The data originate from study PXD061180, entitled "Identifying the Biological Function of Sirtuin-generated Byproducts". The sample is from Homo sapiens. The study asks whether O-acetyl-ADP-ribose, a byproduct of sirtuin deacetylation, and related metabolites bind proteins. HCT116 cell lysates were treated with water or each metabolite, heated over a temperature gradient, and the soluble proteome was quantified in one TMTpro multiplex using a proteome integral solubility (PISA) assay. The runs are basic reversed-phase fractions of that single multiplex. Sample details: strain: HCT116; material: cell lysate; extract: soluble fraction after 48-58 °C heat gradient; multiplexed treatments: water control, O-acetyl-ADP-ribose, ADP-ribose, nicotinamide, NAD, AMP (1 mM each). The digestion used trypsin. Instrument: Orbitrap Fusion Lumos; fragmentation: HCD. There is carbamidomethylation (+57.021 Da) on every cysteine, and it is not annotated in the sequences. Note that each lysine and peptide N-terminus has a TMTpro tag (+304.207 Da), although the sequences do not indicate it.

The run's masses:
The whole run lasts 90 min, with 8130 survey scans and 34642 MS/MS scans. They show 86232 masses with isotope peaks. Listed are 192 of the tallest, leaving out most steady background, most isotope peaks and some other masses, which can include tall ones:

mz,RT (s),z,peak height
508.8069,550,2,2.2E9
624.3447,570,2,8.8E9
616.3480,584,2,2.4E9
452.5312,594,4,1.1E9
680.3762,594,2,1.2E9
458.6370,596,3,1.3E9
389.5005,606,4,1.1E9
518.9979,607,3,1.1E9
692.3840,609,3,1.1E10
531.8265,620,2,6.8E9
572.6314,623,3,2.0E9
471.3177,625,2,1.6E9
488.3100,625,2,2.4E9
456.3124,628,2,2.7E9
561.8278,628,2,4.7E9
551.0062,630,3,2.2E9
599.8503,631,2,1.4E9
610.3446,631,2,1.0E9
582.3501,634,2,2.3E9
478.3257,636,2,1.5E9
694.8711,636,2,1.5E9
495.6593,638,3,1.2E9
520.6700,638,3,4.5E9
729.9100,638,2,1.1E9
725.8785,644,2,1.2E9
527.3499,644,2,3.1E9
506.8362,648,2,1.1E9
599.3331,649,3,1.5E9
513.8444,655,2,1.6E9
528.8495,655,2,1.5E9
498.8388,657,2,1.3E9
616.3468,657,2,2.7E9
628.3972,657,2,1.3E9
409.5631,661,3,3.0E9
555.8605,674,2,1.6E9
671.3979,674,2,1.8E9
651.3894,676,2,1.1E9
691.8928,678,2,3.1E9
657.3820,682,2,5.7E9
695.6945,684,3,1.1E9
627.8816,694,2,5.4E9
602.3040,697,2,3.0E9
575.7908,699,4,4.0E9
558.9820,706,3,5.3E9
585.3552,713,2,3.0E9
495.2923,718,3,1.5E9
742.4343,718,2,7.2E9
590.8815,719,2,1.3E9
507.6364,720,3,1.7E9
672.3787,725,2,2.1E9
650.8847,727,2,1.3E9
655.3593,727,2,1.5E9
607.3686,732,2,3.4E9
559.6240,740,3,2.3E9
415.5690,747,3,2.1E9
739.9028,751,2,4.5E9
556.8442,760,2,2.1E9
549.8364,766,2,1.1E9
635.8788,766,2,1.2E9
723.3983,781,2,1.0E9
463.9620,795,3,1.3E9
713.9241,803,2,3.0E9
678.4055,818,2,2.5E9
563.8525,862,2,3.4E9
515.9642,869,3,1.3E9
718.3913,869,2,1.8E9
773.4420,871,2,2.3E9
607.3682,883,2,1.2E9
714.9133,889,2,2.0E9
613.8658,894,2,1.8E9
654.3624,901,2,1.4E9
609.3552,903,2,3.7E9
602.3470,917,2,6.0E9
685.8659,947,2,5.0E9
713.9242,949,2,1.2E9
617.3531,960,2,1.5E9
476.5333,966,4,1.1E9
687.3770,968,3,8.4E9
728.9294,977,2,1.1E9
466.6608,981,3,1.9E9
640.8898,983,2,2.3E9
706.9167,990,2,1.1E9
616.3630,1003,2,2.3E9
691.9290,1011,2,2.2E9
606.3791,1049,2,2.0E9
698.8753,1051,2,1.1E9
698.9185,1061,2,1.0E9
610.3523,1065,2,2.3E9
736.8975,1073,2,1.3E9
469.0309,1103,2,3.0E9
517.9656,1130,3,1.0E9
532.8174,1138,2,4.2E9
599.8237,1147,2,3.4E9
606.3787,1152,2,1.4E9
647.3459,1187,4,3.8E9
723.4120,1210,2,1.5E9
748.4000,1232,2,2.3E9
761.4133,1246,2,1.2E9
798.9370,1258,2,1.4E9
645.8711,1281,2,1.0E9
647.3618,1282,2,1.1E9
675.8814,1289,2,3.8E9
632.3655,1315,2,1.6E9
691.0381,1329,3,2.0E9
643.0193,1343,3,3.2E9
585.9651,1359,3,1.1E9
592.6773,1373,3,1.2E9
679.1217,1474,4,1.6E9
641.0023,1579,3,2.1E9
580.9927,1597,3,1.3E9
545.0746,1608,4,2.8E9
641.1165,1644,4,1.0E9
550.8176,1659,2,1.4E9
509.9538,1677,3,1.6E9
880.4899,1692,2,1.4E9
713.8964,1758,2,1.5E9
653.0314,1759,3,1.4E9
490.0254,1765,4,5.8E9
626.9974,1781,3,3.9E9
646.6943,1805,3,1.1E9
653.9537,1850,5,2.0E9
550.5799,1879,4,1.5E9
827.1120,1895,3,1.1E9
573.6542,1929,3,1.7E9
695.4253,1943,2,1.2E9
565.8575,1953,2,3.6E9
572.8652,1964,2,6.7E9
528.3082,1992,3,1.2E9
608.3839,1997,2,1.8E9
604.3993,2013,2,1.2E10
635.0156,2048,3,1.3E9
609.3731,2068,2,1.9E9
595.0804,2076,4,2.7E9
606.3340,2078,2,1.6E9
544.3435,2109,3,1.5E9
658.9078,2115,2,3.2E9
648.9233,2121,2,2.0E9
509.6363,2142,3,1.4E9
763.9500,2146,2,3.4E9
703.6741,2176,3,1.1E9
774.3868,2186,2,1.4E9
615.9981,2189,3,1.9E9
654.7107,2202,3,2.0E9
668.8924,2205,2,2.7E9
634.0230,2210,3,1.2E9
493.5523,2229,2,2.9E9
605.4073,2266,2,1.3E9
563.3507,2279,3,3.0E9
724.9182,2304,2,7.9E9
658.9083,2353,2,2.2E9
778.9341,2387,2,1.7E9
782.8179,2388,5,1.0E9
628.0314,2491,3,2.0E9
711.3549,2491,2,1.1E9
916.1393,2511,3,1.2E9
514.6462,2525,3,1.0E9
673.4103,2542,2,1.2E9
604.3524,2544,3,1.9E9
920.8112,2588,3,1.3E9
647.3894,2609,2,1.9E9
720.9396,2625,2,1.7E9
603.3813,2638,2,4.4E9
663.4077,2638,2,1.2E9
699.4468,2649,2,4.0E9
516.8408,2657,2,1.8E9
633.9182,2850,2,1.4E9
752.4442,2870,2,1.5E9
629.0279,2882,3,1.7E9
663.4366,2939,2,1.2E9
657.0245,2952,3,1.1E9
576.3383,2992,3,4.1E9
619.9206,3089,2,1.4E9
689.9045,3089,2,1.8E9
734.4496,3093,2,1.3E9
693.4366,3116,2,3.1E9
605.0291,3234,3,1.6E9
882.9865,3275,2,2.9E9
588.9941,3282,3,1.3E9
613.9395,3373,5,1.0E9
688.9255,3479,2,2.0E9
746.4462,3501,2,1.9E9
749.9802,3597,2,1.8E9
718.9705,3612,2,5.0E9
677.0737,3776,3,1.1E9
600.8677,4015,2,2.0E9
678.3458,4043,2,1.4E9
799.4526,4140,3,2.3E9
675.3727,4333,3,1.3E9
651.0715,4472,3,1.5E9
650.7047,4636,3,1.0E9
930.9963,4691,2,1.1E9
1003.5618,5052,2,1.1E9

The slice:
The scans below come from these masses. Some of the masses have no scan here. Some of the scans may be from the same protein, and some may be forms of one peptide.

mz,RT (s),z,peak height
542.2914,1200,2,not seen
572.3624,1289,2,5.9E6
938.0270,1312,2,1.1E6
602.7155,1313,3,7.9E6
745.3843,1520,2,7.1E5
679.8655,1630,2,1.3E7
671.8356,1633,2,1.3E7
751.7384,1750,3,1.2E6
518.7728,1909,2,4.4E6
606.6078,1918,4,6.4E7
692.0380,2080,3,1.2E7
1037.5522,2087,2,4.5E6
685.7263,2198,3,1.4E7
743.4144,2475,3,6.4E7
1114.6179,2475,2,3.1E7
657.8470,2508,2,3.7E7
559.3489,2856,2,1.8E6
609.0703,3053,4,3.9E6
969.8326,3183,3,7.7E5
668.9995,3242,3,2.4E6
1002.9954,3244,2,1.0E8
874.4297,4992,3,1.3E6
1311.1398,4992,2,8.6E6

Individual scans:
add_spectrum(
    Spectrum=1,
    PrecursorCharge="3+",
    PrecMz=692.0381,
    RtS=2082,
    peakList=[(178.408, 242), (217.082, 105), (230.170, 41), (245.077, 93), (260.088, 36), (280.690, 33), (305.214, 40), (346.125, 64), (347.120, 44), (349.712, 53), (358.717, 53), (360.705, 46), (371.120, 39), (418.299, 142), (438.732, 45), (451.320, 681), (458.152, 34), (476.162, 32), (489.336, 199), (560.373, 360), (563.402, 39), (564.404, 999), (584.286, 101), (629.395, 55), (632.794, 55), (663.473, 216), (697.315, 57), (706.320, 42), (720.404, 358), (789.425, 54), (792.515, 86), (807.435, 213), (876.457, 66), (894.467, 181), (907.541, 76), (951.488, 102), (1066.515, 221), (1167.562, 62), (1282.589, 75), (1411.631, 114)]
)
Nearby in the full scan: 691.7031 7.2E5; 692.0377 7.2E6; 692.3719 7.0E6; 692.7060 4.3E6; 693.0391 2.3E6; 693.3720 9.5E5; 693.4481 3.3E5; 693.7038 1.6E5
Peaks accounted for: 451.32 y(1), 564.40 y(2), 663.47 y(3), 792.52 y(4), 907.54 y(5), 418.30 b(1), 489.34 b(2), 560.37 b(3), 720.40 b(4), 807.44 b(5), 894.47 b(6), 951.49 b(7), 1066.52 b(8), 1167.56 b(9), 1282.59 b(10), 1411.63 b(11), 789.43 b(5)-H2O, 876.46 b(6)-H2O, 217.08 internal-DT, 245.08 internal-DE, 260.09 internal-SGD, 346.13 internal-TDE, 347.12 internal-SSGD, 305.21 tag ion
What it could be:
  LAACSSGDTDEVLK - firm, 99%
Source protein: Protein phosphatase 1 regulatory subunit 12A (PPP1R12A, O14974)

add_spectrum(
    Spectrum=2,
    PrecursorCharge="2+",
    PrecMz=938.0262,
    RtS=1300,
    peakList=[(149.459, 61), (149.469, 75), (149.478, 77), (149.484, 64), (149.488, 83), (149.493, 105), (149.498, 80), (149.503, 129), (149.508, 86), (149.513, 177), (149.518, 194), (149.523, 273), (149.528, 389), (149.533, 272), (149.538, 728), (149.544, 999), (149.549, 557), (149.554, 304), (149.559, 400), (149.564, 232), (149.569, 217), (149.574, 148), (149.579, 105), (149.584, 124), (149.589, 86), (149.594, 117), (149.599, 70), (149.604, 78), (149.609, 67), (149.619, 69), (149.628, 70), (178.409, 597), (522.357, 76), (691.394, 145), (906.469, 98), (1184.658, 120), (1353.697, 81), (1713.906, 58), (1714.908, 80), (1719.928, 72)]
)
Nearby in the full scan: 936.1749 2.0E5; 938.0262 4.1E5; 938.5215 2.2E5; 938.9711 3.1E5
Peaks accounted for: none
What it could be: not identified

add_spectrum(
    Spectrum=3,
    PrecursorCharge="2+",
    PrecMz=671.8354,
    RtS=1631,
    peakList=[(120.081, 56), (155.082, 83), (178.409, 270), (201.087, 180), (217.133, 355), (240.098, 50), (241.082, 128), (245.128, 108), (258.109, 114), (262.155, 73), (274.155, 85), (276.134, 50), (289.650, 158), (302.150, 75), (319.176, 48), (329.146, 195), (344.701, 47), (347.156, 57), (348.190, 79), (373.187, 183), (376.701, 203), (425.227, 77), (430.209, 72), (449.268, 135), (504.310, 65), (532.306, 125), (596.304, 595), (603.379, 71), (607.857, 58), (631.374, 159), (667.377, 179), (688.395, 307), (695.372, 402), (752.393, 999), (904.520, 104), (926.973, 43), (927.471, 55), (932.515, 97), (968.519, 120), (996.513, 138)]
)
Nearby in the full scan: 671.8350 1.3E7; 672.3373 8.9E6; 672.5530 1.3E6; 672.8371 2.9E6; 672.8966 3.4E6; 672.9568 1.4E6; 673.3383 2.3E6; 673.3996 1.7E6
Peaks accounted for: 347.16 y(3), 449.27 b(2), 596.30 b(3), 695.37 b(4), 752.39 b(5), 996.51 b(7), 201.09 y(2)-H2O, 329.15 y(3)-H2O, 532.31 b(3)-CH4SO, 631.37 b(4)-CH4SO, 688.40 b(5)-CH4SO, 932.52 b(7)-CH4SO, 667.38 a(4), 968.52 a(7), 155.08 internal-GP, 217.13 internal-PF-CO, 240.10 internal-QE-H2O, 245.13 internal-PF, 258.11 internal-QE, 276.13 internal-FQ, 302.15 internal-GPF, 373.19 internal-PFQ, 430.21 internal-GPFQ, 120.08 immonium F
What it could be:
  GSM(ox)VGPFQEA - firm, 99%
Source protein: Peptidyl-prolyl cis-trans isomerase NIMA-interacting 4 (PIN4, Q9Y237)

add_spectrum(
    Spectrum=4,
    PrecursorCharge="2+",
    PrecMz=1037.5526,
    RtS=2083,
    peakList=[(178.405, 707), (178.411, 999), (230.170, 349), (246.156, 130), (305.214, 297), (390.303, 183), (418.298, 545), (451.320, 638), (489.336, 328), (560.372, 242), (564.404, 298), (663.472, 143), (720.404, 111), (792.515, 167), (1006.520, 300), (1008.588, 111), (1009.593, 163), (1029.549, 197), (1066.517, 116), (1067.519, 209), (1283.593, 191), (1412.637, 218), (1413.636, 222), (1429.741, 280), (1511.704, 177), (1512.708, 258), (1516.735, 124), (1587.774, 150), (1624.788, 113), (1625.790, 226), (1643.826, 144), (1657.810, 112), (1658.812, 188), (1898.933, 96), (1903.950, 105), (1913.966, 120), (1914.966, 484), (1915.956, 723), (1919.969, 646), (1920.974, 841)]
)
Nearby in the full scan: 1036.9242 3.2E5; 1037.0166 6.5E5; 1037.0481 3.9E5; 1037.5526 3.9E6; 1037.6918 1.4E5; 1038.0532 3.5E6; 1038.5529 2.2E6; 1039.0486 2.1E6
Same neutral mass as scan 1, at another charge and at about the same time. Shared peaks include scan 1's b(2), b(3), b(4), b(8), y(1), y(2), y(3) and y(4).
Peaks accounted for: 451.32 y(1), 564.40 y(2), 663.47 y(3), 792.52 y(4), 1008.59 y(6), 418.30 b(1), 489.34 b(2), 560.37 b(3), 720.40 b(4), 1066.52 b(8), 390.30 a(1), 305.21 tag ion
What it could be:
  LAACSSGDTDEVLK - firm, 99%
Source protein: Protein phosphatase 1 regulatory subunit 12A (PPP1R12A, O14974)

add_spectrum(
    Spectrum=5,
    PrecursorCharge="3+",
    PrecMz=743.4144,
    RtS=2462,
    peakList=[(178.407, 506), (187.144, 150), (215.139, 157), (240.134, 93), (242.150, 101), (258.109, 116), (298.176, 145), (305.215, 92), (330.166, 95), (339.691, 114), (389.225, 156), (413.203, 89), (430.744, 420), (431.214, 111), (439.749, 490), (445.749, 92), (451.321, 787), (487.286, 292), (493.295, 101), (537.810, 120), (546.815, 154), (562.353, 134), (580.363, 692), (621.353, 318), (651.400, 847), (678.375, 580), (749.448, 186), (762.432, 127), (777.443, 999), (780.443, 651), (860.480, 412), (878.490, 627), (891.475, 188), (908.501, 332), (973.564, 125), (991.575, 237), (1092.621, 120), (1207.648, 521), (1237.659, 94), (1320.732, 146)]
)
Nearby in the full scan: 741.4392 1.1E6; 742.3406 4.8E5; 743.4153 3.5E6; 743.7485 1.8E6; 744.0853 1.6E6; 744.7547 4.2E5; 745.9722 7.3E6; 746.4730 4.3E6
Peaks accounted for: 451.32 y(1), 580.36 y(2), 651.40 y(3), 780.44 y(4), 908.50 y(5), 1237.66 y(8), 493.30 b(2), 621.35 b(3), 678.38 b(4), 777.44 b(5), 878.49 b(6), 991.58 b(7), 1092.62 b(8), 1207.65 b(9), 1320.73 b(10), 562.35 y(2)-H2O, 762.43 y(4)-H2O, 891.48 y(5)-NH3, 445.75 y(5)-H2O++, 860.48 b(6)-H2O, 973.56 b(7)-H2O, 749.45 a(5), 187.14 internal-TL-CO, 215.14 internal-TL, 242.15 internal-LQ, 258.11 internal-QE, 330.17 internal-LTD, 431.21 internal-TLTD, 305.22 tag ion
What it could be:
  STQGVTLTDLQEAEK - firm, 99%
Source protein: Protein phosphatase 1 regulatory subunit 12A (PPP1R12A, O14974)

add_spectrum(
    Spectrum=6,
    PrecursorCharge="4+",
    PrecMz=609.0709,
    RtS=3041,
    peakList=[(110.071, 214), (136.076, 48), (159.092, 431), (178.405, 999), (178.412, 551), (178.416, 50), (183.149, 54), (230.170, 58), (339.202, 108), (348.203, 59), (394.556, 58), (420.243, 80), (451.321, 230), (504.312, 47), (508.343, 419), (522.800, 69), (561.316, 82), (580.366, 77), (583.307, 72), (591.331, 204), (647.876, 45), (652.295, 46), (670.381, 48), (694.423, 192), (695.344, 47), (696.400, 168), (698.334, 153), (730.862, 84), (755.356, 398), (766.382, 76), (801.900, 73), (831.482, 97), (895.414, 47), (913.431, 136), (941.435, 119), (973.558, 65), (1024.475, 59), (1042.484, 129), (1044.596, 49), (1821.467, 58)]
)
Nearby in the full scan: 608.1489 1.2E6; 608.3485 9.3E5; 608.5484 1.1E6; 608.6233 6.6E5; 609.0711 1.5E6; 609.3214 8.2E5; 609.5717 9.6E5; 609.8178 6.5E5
Peaks accounted for: 451.32 y(1), 508.34 y(2), 694.42 y(3), 831.48 y(4), 973.56 y(6), 1044.60 y(7), 522.80 y(7)++, 591.33 y(8)++, 394.56 y(8)+++, 647.88 y(9)++, 696.40 y(10)++, 420.24 b(1), 583.31 b(2), 698.33 b(3), 755.36 b(4), 941.44 b(5), 1042.48 b(6), 695.34 b(9)++, 730.86 b(10)++, 766.38 b(11)++, 801.90 b(12)++, 339.20 y(3)-NH3++, 1024.48 b(6)-H2O, 348.20 internal-PLH, 561.32 internal-PLHAAA, 110.07 immonium H, 136.08 immonium Y, 159.09 immonium W
What it could be:
  DYDGWTPLHAAAHWGK - firm, 99%
Source protein: Protein phosphatase 1 regulatory subunit 12A (PPP1R12A, O14974)

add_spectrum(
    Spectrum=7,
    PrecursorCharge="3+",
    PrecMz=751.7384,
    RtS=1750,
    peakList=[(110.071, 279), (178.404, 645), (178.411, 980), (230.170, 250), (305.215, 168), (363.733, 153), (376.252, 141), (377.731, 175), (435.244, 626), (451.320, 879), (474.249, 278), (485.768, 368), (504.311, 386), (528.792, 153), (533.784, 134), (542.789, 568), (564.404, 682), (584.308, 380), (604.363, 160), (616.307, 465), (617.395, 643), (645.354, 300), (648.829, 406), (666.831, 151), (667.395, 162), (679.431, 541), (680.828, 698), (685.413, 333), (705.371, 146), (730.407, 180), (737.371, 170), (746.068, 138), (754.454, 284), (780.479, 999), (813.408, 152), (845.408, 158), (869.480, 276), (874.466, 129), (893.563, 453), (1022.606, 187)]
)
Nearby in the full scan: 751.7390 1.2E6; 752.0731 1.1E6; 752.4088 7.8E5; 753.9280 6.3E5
Peaks accounted for: 451.32 y(1), 564.40 y(2), 679.43 y(3), 780.48 y(4), 893.56 y(5), 1022.61 y(6), 376.25 b(1), 504.31 b(2), 617.40 b(3), 754.45 b(4), 377.73 b(4)++, 869.48 b(5), 435.24 b(5)++, 485.77 b(6)++, 542.79 b(7)++, 616.31 b(8)++, 680.83 b(9)++, 737.37 b(10)++, 845.41 b(12)++, 533.78 b(7)-H2O++, 730.41 precursor-CH4SO+++, 746.07 precursor-NH3+++, 110.07 immonium H, 305.22 tag ion
What it could be:
  AQLHDTNM(ox)ELTDLK - firm, 99%
Source protein: Protein phosphatase 1 regulatory subunit 12A (PPP1R12A, O14974)

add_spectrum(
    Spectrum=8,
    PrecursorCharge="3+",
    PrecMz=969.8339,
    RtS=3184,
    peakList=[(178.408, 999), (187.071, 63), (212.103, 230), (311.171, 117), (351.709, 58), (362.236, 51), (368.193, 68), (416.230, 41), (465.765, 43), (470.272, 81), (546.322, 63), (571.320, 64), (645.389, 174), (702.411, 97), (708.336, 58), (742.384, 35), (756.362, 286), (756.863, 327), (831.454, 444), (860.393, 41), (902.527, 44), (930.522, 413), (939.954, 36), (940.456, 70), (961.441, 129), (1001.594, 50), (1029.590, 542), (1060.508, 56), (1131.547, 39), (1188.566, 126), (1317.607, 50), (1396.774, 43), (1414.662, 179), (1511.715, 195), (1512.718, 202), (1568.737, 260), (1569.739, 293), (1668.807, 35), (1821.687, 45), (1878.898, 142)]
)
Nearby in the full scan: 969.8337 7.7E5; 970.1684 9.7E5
Peaks accounted for: 470.27 y(4), 571.32 y(5), 860.39 y(7), 961.44 y(8), 1060.51 y(9), 1131.55 y(10), 1188.57 y(11), 1317.61 y(12), 1414.66 y(13), 1511.72 y(14), 756.36 y(14)++, 1568.74 y(15), 1878.90 y(18), 939.95 y(18)++, 362.24 b(1), 546.32 b(3), 645.39 b(4), 702.41 b(5), 831.45 b(6), 930.52 b(7), 1029.59 b(8), 1396.77 b(12), 902.53 a(7), 1001.59 a(8), 187.07 internal-GE, 212.10 internal-PN, 311.17 internal-VPN, 368.19 internal-PNVG, 756.86 y(14)++ isotope, 940.46 y(18)++ isotope, 1512.72 y(14) isotope, 1569.74 y(15) isotope
What it could be:
  GPSVGEVVPNVGPPEGAVTCETPTPR - firm, 99%
Source protein: RNA polymerase II-associated protein 1 (RPAP1, Q9BWH6)

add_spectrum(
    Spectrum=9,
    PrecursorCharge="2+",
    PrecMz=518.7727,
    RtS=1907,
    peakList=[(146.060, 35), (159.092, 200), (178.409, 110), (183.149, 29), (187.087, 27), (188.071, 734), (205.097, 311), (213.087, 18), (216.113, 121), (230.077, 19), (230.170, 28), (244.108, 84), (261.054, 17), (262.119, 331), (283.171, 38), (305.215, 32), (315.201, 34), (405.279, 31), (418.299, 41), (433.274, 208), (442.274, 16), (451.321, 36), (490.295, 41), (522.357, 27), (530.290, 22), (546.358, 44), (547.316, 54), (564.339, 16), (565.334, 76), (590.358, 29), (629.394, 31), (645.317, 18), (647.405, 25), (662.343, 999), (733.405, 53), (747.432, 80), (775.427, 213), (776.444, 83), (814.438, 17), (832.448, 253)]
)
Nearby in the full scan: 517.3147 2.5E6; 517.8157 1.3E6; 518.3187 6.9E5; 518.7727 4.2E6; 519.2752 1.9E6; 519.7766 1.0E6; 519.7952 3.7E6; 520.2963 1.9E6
Peaks accounted for: 205.10 y(1), 262.12 y(2), 433.27 b(1), 490.30 b(2), 547.32 b(3), 662.34 b(4), 775.43 b(5), 832.45 b(6), 187.09 y(1)-H2O, 244.11 y(2)-H2O, 530.29 b(3)-NH3, 645.32 b(4)-NH3, 814.44 b(6)-H2O, 405.28 a(1), 747.43 a(5), 230.08 internal-GGD, 159.09 immonium W, 305.22 tag ion
What it could be:
  QGGDLGW - firm, 99%
Source protein: Peptidyl-prolyl cis-trans isomerase NIMA-interacting 4 (PIN4, Q9Y237)

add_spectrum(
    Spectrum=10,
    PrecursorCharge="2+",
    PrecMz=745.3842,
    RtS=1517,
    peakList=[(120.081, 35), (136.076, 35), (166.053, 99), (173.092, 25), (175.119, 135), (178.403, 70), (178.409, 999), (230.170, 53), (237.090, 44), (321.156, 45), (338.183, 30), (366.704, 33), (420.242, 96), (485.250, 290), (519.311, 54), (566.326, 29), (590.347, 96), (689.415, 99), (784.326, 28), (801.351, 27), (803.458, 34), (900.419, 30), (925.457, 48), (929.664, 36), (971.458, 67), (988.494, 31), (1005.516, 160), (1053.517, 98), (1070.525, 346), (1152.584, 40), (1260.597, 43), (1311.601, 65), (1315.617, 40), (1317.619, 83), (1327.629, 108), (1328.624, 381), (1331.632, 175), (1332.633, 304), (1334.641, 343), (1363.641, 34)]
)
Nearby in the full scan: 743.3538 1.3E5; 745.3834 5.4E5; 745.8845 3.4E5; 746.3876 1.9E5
Peaks accounted for: 175.12 y(1), 338.18 y(2), 485.25 y(3), 801.35 y(6), 900.42 y(7), 971.46 y(8), 1070.53 y(9), 420.24 b(1), 519.31 b(2), 590.35 b(3), 689.42 b(4), 803.46 b(5), 1005.52 b(7), 1152.58 b(8), 321.16 y(2)-NH3, 784.33 y(6)-NH3, 988.49 b(7)-NH3, 120.08 immonium F, 136.08 immonium Y
What it could be:
  DVAVNSDFYR - firm, 99%
Source protein: PIH1 domain-containing protein 1 (PIH1D1, Q9NWS0)

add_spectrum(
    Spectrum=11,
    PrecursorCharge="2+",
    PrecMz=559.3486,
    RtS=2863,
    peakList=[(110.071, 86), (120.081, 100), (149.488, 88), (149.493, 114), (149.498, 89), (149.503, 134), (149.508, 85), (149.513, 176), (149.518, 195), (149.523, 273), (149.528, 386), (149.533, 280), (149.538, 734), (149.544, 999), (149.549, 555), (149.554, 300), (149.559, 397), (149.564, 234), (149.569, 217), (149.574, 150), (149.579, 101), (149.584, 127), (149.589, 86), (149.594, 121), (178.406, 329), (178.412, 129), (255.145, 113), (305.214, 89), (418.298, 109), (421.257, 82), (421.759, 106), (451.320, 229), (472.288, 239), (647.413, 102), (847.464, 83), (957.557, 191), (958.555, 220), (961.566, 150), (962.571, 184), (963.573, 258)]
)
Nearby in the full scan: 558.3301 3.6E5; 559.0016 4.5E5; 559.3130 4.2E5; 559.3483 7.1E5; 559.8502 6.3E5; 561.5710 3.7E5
Peaks accounted for: 472.29 y(4), 418.30 b(1), 255.15 y(2)-NH3, 305.21 tag ion
What it could be:
  LLDSLPR - fair, 75%
  ILSVEPR - speculative, 10%
More than one peptide fits the precursor and some of the fragments.
Source protein: Lon protease homolog 2, peroxisomal (LONP2, Q86WA8), if the peptide is right

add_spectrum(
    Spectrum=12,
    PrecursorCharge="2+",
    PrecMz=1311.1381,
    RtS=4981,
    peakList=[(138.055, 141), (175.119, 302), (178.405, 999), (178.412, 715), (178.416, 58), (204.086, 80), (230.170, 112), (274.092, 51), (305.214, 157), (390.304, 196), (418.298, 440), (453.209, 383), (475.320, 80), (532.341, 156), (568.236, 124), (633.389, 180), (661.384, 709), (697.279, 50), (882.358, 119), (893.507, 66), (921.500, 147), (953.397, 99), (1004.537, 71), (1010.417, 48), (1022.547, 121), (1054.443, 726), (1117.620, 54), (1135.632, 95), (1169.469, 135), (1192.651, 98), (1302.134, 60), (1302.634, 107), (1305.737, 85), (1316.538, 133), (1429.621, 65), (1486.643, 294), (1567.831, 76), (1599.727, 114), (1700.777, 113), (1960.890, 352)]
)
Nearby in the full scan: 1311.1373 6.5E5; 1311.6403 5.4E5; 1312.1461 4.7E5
Peaks accounted for: 175.12 y(1), 453.21 y(3), 568.24 y(4), 697.28 y(5), 882.36 y(7), 953.40 y(8), 1054.44 y(9), 1169.47 y(10), 1316.54 y(11), 1429.62 y(12), 1486.64 y(13), 1599.73 y(14), 1700.78 y(15), 1960.89 y(17), 418.30 b(1), 475.32 b(2), 532.34 b(3), 661.38 b(4), 921.50 b(6), 1022.55 b(7), 1135.63 b(8), 1192.65 b(9), 1305.74 b(10), 1567.83 b(12), 1004.54 b(7)-H2O, 1117.62 b(8)-H2O, 390.30 a(1), 633.39 a(4), 893.51 a(6), 1302.13 precursor-H2O++, 1302.63 precursor-NH3++, 305.21 tag ion
What it could be:
  IGGEPYTLGLFDTAGQEDYDR - firm, 99%
Source protein: Cell division control protein 42 homolog (CDC42, P60953)

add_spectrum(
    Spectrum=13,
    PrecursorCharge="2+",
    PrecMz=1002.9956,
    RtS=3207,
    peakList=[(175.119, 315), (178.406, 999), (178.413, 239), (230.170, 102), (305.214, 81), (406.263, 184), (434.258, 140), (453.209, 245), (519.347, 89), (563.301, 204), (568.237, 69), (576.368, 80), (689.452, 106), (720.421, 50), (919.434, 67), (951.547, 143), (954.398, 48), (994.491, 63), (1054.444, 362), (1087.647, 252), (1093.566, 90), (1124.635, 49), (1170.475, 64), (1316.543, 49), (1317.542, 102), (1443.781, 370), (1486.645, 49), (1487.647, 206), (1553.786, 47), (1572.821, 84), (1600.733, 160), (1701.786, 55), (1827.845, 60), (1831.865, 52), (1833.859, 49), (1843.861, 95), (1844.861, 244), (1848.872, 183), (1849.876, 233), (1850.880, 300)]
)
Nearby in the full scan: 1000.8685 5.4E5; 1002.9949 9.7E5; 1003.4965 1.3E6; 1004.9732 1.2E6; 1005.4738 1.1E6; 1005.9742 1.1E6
Relative to scan 12, this peptide measures about 616.28 Da lighter. Shared peaks include that scan's y(1), y(3), y(4), y(9), y(11) and y(13). Shifted by that mass: that scan's b(7) to 406.26 (b(1) here), b(8) to 519.35 (b(2) here), b(9) to 576.37 (b(3) here), b(10) to 689.45 (b(4) here), b(12) to 951.55 (b(6) here).
Peaks accounted for: 175.12 y(1), 453.21 y(3), 568.24 y(4), 1054.44 y(9), 1316.54 y(11), 1486.65 y(13), 406.26 b(1), 519.35 b(2), 576.37 b(3), 689.45 b(4), 951.55 b(6), 994.49 precursor-NH3++, 305.21 tag ion
What it could be:
  TLGLFDTAGQEDYDR - firm, 99%
Source protein: Cell division control protein 42 homolog (CDC42, P60953)

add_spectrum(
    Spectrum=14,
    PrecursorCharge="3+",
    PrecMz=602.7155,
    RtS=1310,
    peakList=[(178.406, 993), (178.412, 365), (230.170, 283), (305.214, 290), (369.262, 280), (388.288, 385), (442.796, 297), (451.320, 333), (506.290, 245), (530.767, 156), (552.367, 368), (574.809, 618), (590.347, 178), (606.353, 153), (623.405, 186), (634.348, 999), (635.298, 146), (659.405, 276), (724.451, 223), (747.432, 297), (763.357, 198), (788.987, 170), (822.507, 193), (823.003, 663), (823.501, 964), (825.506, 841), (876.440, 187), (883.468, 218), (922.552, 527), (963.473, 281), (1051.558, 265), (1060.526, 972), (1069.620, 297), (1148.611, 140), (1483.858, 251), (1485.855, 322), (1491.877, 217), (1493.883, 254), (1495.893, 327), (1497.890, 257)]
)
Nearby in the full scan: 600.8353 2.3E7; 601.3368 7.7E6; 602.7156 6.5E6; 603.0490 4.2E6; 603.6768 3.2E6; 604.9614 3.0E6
Peaks accounted for: 451.32 y(1), 552.37 y(2), 623.41 y(3), 724.45 y(4), 825.51 y(5), 922.55 y(6), 1069.62 y(7), 369.26 b(1)++, 442.80 b(2)++, 305.21 tag ion
What it could be:
  KFPTTATK - firm, 99%
Source protein: Protein phosphatase 1 regulatory subunit 12A (PPP1R12A, O14974)

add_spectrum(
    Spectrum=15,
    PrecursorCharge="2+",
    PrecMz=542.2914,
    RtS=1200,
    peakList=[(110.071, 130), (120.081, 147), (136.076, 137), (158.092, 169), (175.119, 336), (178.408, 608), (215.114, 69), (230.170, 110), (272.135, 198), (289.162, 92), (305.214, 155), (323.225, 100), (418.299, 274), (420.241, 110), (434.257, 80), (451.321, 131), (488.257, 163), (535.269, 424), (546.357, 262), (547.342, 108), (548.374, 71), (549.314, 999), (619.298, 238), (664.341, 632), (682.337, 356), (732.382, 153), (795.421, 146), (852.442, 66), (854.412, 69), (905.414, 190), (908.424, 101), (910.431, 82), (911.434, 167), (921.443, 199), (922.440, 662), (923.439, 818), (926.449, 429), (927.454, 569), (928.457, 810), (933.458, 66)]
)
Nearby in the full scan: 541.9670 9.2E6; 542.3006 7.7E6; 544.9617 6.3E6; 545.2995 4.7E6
Peaks accounted for: 175.12 y(1), 289.16 y(3), 549.31 y(5), 664.34 y(6), 420.24 b(1), 535.27 b(2), 682.34 b(3), 795.42 b(4), 852.44 b(5), 158.09 y(1)-NH3, 215.11 y(2)-NH3, 272.14 y(3)-NH3, 120.08 immonium F, 305.21 tag ion
What it could be:
  DDFLGGR - firm, 99%
Source protein: Eukaryotic translation initiation factor 4H (EIF4H, Q15056)

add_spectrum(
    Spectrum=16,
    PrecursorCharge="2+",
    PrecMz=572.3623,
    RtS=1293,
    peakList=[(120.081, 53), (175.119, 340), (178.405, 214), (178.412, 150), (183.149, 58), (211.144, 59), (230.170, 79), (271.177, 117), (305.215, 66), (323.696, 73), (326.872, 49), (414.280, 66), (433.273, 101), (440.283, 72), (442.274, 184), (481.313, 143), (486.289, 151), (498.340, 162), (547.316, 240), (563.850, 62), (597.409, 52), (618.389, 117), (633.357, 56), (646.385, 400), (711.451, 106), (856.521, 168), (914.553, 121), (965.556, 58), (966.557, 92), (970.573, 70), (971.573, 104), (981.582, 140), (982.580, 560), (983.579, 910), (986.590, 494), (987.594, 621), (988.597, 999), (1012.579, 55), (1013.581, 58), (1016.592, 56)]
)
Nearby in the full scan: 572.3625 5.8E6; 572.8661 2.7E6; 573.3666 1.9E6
Peaks accounted for: 175.12 y(1), 498.34 y(4), 597.41 y(5), 711.45 y(6), 433.27 b(1), 547.32 b(2), 646.39 b(3), 856.52 b(5), 271.18 y(2)-NH3, 481.31 y(4)-NH3, 618.39 a(3), 563.85 precursor-NH3++, 305.22 tag ion
What it could be:
  QNVPIIR - firm, 99%
Source protein: Vacuolar protein sorting-associated protein 53 homolog (VPS53, Q5VIR6)

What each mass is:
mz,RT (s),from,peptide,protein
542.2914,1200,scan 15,DDFLGGR,EIF4H
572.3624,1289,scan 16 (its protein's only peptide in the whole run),QNVPIIR,VPS53 (rests on one peptide)
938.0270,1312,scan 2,unassigned,-
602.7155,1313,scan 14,KFPTTATK,PPP1R12A
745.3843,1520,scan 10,DVAVNSDFYR,PIH1D1
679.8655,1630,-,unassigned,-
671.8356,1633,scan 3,GSM(ox)VGPFQEA,PIN4
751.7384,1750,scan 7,AQLHDTNM(ox)ELTDLK,PPP1R12A
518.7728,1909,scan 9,QGGDLGW,PIN4
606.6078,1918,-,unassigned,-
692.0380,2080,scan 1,LAACSSGDTDEVLK,PPP1R12A
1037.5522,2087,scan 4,LAACSSGDTDEVLK,PPP1R12A
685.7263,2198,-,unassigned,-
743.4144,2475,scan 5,STQGVTLTDLQEAEK,PPP1R12A
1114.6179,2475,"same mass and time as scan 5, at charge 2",STQGVTLTDLQEAEK,PPP1R12A
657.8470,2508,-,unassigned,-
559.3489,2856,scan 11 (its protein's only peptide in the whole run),LLDSLPR (uncertain),"LONP2, if the peptide is right (rests on one peptide)"
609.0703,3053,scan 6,DYDGWTPLHAAAHWGK,PPP1R12A
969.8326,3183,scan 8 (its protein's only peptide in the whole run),GPSVGEVVPNVGPPEGAVTCETPTPR,RPAP1 (rests on one peptide)
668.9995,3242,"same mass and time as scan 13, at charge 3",TLGLFDTAGQEDYDR,CDC42
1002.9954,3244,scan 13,TLGLFDTAGQEDYDR,CDC42
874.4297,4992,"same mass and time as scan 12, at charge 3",IGGEPYTLGLFDTAGQEDYDR,CDC42
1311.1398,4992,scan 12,IGGEPYTLGLFDTAGQEDYDR,CDC42

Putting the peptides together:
- Scans 1, 4, 5, 6, 7 and 14: 5 peptides of Protein phosphatase 1 regulatory subunit 12A (PPP1R12A, O14974). These scans cover residues 45-58, 229-244, 413-420, 695-709 and 948-961 of its 1030 residues.
- Scans 3 and 9: 2 peptides of Peptidyl-prolyl cis-trans isomerase NIMA-interacting 4 (PIN4, Q9Y237). These scans cover residues 78-84 and 88-97 of its 131 residues.
- Scans 12 and 13: 2 peptides of Cell division control protein 42 homolog (CDC42, P60953). These scans cover residues 46-66 of its 191 residues.